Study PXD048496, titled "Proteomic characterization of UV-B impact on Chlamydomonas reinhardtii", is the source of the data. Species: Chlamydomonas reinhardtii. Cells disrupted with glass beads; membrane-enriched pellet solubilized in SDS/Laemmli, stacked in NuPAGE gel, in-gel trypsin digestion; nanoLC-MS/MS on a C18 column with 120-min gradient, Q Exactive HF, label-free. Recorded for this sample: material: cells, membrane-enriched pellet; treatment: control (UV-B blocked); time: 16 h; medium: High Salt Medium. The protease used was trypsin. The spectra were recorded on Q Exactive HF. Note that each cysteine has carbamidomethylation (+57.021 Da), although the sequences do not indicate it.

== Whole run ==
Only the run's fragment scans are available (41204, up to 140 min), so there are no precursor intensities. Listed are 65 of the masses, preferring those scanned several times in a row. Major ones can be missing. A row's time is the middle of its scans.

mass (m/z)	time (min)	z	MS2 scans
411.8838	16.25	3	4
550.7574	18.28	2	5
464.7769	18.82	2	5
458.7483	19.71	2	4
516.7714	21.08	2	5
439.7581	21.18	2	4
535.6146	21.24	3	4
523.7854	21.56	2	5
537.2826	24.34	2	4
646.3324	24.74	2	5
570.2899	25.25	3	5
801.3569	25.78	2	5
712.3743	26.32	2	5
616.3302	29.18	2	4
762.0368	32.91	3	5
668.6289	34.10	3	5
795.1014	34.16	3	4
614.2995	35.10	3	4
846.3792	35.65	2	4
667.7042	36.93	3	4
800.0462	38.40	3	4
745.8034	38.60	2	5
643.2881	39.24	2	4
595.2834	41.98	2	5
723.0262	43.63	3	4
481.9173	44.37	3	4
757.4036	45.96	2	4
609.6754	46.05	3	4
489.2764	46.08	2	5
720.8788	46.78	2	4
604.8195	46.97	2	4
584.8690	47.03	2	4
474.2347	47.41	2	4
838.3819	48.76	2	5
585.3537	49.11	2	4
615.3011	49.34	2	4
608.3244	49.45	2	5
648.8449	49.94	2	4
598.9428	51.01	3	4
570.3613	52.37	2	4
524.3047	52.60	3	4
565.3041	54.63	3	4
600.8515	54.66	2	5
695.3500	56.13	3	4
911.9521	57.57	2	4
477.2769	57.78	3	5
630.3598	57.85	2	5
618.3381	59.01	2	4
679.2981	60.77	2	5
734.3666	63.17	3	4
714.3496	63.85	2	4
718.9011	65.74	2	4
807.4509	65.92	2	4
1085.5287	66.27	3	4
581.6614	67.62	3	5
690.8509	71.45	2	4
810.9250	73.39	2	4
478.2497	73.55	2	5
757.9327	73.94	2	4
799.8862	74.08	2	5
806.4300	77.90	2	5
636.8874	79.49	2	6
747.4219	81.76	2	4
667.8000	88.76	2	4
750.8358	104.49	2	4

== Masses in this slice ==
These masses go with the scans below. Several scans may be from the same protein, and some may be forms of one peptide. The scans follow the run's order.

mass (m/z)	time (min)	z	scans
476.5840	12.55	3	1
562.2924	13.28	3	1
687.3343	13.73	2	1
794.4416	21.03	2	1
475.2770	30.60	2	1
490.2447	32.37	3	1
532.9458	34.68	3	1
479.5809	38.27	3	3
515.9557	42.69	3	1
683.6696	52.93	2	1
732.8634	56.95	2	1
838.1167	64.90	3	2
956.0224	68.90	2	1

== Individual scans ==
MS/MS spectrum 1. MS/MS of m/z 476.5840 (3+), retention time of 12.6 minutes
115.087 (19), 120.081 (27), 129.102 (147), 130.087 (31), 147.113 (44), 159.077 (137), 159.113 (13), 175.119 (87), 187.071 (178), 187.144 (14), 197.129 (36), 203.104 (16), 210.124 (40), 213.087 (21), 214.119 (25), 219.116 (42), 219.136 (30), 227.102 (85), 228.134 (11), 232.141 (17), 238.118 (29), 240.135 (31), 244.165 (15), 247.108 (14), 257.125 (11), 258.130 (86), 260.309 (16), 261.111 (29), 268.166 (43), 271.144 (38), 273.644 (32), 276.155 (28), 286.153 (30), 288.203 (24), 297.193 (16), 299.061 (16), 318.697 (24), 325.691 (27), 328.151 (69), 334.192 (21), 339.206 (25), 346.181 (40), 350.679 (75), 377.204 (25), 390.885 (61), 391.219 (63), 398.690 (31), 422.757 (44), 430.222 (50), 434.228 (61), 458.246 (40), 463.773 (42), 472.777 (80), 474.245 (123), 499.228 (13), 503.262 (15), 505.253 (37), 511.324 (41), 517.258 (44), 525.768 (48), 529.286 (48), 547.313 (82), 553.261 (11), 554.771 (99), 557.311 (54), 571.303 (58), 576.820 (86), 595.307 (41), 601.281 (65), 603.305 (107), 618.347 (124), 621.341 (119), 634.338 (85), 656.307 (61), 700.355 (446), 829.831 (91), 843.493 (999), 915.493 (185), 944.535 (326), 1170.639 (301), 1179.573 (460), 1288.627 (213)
Candidates:
* DAAPETPKALGTEK (0.99)
From: 3-hydroxyacyl-[acyl-carrier-protein] dehydratase (CHLRE_03g208050v5, A0A2K3DYV4)
Labelled peaks: y1-H2O 129.102; y1-NH3 130.087; y1 147.113; a2 159.077; b2 187.071; internal PE 227.102; internal AAP 240.135; y2 276.155; internal PKA 297.193; internal PET 328.151; y3 377.204; y11(3+) 390.885; y11(3+)+i 391.219; y4 434.228; y9-H2O(2+) 463.773; y9(2+) 472.777; y5 547.313; y11-H2O(2+) 576.820; y6 618.347; y12(2+) 621.341; y8 843.493; y9 944.535; y11 1170.639

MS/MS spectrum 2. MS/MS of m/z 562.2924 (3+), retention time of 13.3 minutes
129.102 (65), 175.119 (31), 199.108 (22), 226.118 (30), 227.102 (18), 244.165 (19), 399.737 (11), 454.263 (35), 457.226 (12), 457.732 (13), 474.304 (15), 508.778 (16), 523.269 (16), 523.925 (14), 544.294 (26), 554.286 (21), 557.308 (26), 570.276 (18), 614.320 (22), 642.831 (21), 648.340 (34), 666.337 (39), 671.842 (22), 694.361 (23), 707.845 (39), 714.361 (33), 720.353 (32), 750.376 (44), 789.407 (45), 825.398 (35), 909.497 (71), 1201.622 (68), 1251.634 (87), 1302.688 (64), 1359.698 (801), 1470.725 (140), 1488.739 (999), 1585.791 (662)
Candidates:
* VPEGTNAARGEESLVR (0.99)
From: UDP-3-O-acyl-N-acetylglucosamine deacetylase (CHLRE_16g653350v5, A0A2K3CSZ9)
Labelled peaks: y1 175.119; internal PE-CO 199.108; internal PE 227.102; y4 474.304; y9(2+) 508.778; y10(2+) 544.294; y12-H2O(2+) 642.831; y13-NH3(2+) 671.842; y7 789.407; y11 1201.622; y12 1302.688; y13 1359.698; y14-H2O 1470.725; y14 1488.739; y15 1585.791

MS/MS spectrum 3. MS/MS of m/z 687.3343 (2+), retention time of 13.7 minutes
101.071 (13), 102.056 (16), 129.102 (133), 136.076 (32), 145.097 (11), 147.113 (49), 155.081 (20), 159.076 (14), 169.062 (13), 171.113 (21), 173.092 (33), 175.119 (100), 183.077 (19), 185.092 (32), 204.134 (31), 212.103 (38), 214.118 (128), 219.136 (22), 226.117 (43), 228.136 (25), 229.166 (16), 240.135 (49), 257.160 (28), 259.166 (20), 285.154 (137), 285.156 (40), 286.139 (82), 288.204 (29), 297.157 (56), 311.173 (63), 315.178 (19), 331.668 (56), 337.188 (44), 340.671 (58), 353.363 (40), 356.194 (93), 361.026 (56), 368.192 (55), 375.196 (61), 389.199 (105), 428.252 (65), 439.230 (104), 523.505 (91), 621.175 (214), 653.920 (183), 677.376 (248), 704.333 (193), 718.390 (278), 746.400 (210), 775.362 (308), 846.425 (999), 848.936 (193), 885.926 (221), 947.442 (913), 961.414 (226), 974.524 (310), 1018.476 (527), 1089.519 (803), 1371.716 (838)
Candidates:
* AAAAAATAAAEEAER (0.99)
From: NUA/TPR/MLP1-2-like domain-containing protein (CHLRE_11g468356v5, A0A2K3D847)
Labelled peaks: E immonium 102.056; y1 175.119; b3 214.118; a4 257.160; b4 285.156; b5 356.194; y3 375.196; y6 704.333; y7 775.362; y9 947.442; y10 1018.476; y11 1089.519

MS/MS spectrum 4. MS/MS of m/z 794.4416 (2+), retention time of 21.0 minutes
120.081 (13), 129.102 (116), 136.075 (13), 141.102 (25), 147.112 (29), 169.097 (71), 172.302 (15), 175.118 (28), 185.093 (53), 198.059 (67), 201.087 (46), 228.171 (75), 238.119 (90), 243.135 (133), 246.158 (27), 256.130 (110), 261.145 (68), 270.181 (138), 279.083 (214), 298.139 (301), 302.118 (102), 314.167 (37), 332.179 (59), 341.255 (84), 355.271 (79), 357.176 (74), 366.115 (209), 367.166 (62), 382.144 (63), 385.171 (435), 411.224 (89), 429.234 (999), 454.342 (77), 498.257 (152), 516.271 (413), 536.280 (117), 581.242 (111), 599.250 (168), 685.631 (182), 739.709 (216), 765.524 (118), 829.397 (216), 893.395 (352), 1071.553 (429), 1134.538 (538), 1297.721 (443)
Candidates:
* VKLLIQNQDEM(ox)IK (0.98)
From: ADP,ATP carrier protein (ABT, P27080)
Labelled peaks: y1-H2O 129.102; y1 147.112; b2 228.171; b3 341.255; b4 454.342; y4 536.280; y7 893.395; y9 1134.538

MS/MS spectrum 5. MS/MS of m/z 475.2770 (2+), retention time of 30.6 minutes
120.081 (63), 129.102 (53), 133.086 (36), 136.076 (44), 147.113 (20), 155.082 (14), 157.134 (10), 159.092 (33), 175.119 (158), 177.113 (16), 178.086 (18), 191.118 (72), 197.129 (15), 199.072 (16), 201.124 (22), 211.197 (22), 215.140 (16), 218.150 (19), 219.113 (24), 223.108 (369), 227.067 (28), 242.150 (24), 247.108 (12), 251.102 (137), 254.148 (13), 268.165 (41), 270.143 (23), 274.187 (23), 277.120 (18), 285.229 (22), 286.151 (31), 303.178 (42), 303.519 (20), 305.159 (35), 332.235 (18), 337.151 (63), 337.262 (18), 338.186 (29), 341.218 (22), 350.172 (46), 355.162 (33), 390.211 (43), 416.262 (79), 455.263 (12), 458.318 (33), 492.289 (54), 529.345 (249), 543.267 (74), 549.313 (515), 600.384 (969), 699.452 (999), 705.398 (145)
Candidates:
* SYVALLQR (0.99)
From: UDP-3-O-acyl-N-acetylglucosamine deacetylase (CHLRE_16g653350v5, A0A2K3CSZ9)
Labelled peaks: Y immonium 136.076; y1 175.119; a2 223.108; internal LQ 242.150; b2 251.102; y2-NH3 286.151; y2 303.178; b3 350.172; y3 416.262; y4 529.345; y5 600.384; y6 699.452

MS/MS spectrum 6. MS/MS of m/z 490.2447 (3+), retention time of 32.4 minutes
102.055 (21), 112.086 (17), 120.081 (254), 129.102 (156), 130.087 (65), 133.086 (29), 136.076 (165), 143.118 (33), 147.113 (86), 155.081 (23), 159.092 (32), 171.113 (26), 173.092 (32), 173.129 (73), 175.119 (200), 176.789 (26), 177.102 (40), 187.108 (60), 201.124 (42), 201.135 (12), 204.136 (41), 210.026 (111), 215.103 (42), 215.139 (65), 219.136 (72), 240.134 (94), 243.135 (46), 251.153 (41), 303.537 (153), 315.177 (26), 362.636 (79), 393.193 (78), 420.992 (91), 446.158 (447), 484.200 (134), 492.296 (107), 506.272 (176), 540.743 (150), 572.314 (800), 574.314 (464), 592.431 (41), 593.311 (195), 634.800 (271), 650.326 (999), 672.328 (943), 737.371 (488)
Candidates:
* TVREEGFGSLW(diox)R (0.90)
From: ADP,ATP carrier protein (ABT, P27080)
Labelled peaks: E immonium 102.055; R-NH3 immonium 112.086; F immonium 120.081; W immonium 159.092; a2 173.129; y1 175.119; b2 201.124; y2 393.193; y3 506.272; y4 593.311; y10(2+) 634.800; y5 650.326; b6 672.328

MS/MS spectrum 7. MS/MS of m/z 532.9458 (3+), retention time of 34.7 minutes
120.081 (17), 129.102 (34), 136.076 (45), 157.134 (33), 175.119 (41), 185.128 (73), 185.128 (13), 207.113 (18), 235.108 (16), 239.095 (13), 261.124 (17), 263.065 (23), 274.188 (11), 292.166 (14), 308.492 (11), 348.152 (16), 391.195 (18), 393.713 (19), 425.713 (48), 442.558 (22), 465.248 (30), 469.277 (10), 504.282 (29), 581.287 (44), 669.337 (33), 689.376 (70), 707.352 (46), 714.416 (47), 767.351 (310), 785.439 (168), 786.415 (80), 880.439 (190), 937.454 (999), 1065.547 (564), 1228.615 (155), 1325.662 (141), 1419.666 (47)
Candidates:
* LASPYKGIGECFVR (0.99)
From: ADP,ATP carrier protein (ABT, P27080)
Labelled peaks: F immonium 120.081; Y immonium 136.076; a2 157.134; y1 175.119; b2 185.128; internal PY 261.124; y2 274.188; internal YK 292.166; y11(3+) 442.558; y4 581.287; y6 767.351; y7 880.439; y8 937.454; y9 1065.547; y10 1228.615; y11 1325.662

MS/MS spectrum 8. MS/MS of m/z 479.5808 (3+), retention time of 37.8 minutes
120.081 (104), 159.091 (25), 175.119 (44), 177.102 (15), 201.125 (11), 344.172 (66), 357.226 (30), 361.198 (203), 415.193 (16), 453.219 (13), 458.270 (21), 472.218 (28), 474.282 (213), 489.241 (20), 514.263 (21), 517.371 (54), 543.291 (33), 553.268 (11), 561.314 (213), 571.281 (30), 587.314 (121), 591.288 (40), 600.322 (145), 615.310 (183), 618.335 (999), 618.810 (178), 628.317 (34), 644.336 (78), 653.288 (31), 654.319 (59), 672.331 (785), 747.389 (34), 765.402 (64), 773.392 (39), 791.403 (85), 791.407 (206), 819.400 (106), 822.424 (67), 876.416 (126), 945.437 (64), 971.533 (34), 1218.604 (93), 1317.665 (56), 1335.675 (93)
Compared with scan 6, the neutral mass is about 31.99 Da lighter. Shared peaks include that scan's b2, b6 and y1. Shifted by that mass, divided by the ion's charge: scan 6's y2 to 361.198, y3 to 474.282, y4 to 561.314, y5 to 618.335, y10(2+) to 618.810.
Candidates:
* TVREEGFGSLWR (0.99)
From: ADP,ATP carrier protein (ABT, P27080)
Labelled peaks: F immonium 120.081; W immonium 159.091; y1 175.119; b2 201.125; y2-NH3 344.172; b3 357.226; y2 361.198; internal REE 415.193; internal REEG 472.218; y3 474.282; internal VREE 514.263; y4 561.314; a5 587.314; y5-H2O 600.322; b5 615.310; y5 618.335; y10(2+) 618.810; a6 644.336; b6-H2O 654.319; b6 672.331; y6-H2O 747.389; y6 765.402; a7 791.403; b7 819.400; y7 822.424; b8 876.416; b9-H2O 945.437; y10-H2O 1218.604; y11-H2O 1317.665; y11 1335.675

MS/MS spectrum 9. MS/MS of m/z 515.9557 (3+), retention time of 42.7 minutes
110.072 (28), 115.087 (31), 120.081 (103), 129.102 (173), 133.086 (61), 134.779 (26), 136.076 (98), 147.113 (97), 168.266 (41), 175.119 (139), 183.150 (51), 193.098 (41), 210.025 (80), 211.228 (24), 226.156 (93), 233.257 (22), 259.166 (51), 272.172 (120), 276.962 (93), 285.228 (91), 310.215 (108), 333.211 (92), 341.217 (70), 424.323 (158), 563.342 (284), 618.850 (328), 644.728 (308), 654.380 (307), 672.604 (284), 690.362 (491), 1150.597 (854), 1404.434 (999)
Candidates:
* VAPKFEALDLESVK (0.75)
From: Magnesium-protoporphyrin IX methyltransferase C-terminal domain-containing protein (CHLRE_12g498550v5, A8JGJ6), if the peptide is right
Labelled peaks: F immonium 120.081; y1-H2O 129.102; y1 147.113; b5(2+) 272.172; y3 333.211; y6 690.362; y10 1150.597

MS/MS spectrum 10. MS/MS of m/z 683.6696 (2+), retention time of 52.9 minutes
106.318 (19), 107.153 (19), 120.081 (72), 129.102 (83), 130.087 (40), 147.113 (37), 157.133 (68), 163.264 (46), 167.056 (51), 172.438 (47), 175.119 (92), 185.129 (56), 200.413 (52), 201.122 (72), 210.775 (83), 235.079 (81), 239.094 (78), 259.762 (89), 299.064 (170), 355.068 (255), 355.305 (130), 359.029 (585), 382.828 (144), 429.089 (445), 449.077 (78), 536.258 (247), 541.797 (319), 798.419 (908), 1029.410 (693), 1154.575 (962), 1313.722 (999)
Candidates: not identified

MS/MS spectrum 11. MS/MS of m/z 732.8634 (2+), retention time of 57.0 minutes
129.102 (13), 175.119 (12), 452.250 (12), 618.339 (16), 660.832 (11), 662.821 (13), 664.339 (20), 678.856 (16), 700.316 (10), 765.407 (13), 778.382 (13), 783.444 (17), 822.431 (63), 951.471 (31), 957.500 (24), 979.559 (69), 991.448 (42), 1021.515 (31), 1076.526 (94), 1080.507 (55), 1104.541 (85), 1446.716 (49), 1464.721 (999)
Against scan 8, the neutral mass is about 27.99 Da heavier. Shared peaks include that scan's y1, y5, y6 and y7. Shifted by that mass: scan 8's b6 to 700.316.
Candidates:
* (fo)-TVREEGFGSLWR (0.85)
From: ADP,ATP carrier protein (ABT, P27080)
Labelled peaks: y1 175.119; y5 618.339; b6 700.316; y6 765.407; y7 822.431; y8 951.471; b9 991.448; y9 1080.507; b10 1104.541; prec 1464.721

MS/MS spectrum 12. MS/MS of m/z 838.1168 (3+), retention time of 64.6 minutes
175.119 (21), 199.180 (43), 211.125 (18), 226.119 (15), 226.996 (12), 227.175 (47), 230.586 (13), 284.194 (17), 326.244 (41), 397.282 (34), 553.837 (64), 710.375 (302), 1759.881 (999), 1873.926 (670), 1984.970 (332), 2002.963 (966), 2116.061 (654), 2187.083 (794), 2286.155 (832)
Candidates:
* IIVAIENPQDICVLSARPYGQR (0.90)
From: Small ribosomal subunit protein uS2 (CHLREDRAFT_126059, A8IB25)
Labelled peaks: y1 175.119; a2 199.180; internal PQ 226.119; b2 227.175; internal IVA 284.194; b3 326.244; b4 397.282; y12(2+) 710.375; y15 1759.881; y16 1873.926; y17-H2O 1984.970; y17 2002.963; y18 2116.061; y19 2187.083; y20 2286.155

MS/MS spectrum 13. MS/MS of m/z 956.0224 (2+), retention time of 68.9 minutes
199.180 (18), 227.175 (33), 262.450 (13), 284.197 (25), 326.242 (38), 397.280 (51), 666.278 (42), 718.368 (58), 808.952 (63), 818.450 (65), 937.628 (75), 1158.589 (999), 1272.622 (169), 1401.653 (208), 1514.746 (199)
Compared with scan 12, this peptide measures about 601.30 Da lighter. Shared peaks include scan 12's b2, b3 and b4. Shifted by that mass: scan 12's y15 to 1158.589 (y10 here), y16 to 1272.622 (y11 here), y17 to 1401.653 (y12 here), y18 to 1514.746 (y13 here).
Candidates:
* IIVAIENPQDICVLSAR (0.90)
From: Small ribosomal subunit protein uS2 (CHLREDRAFT_126059, A8IB25)
Labelled peaks: a2 199.180; b2 227.175; internal IVA 284.197; b3 326.242; b4 397.280; y7 818.450; y10 1158.589; y11 1272.622; y12 1401.653; y13 1514.746

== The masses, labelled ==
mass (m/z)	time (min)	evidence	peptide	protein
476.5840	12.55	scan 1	DAAPETPKALGTEK	3-hydroxyacyl-[acyl-carrier-protein] dehydratase (A0A2K3DYV4)
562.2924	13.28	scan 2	VPEGTNAARGEESLVR	UDP-3-O-acyl-N-acetylglucosamine deacetylase (A0A2K3CSZ9)
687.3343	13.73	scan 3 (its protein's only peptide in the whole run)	AAAAAATAAAEEAER	NUA/TPR/MLP1-2-like domain-containing protein (A0A2K3D847) (rests on one peptide)
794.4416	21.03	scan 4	VKLLIQNQDEM(ox)IK	ABT
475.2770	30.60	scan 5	SYVALLQR	UDP-3-O-acyl-N-acetylglucosamine deacetylase (A0A2K3CSZ9)
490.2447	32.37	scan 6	TVREEGFGSLW(diox)R	ABT
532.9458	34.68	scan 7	LASPYKGIGECFVR	ABT
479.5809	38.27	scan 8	TVREEGFGSLWR	ABT
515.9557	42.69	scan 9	VAPKFEALDLESVK (uncertain)	Magnesium-protoporphyrin IX methyltransferase C-terminal domain-containing protein (A8JGJ6), if the peptide is right
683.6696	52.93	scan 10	unknown	-
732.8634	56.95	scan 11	(fo)-TVREEGFGSLWR	ABT
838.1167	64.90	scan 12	IIVAIENPQDICVLSARPYGQR	CHLREDRAFT_126059
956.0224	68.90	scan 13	IIVAIENPQDICVLSAR	CHLREDRAFT_126059

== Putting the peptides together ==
- Scans 2 and 5: 2 peptides of UDP-3-O-acyl-N-acetylglucosamine deacetylase (CHLRE_16g653350v5, A0A2K3CSZ9). These scans cover residues 142-157 and 213-220 of its 609 residues.
- Scans 4, 6, 7, 8 and 11: 3 peptides of ADP,ATP carrier protein (ABT, P27080). These scans cover residues 32-44 and 48-73 of its 308 residues.
- Scans 12 and 13: 2 peptides of Small ribosomal subunit protein uS2 (CHLREDRAFT_126059, A8IB25). These scans cover residues 59-80 of its 279 residues.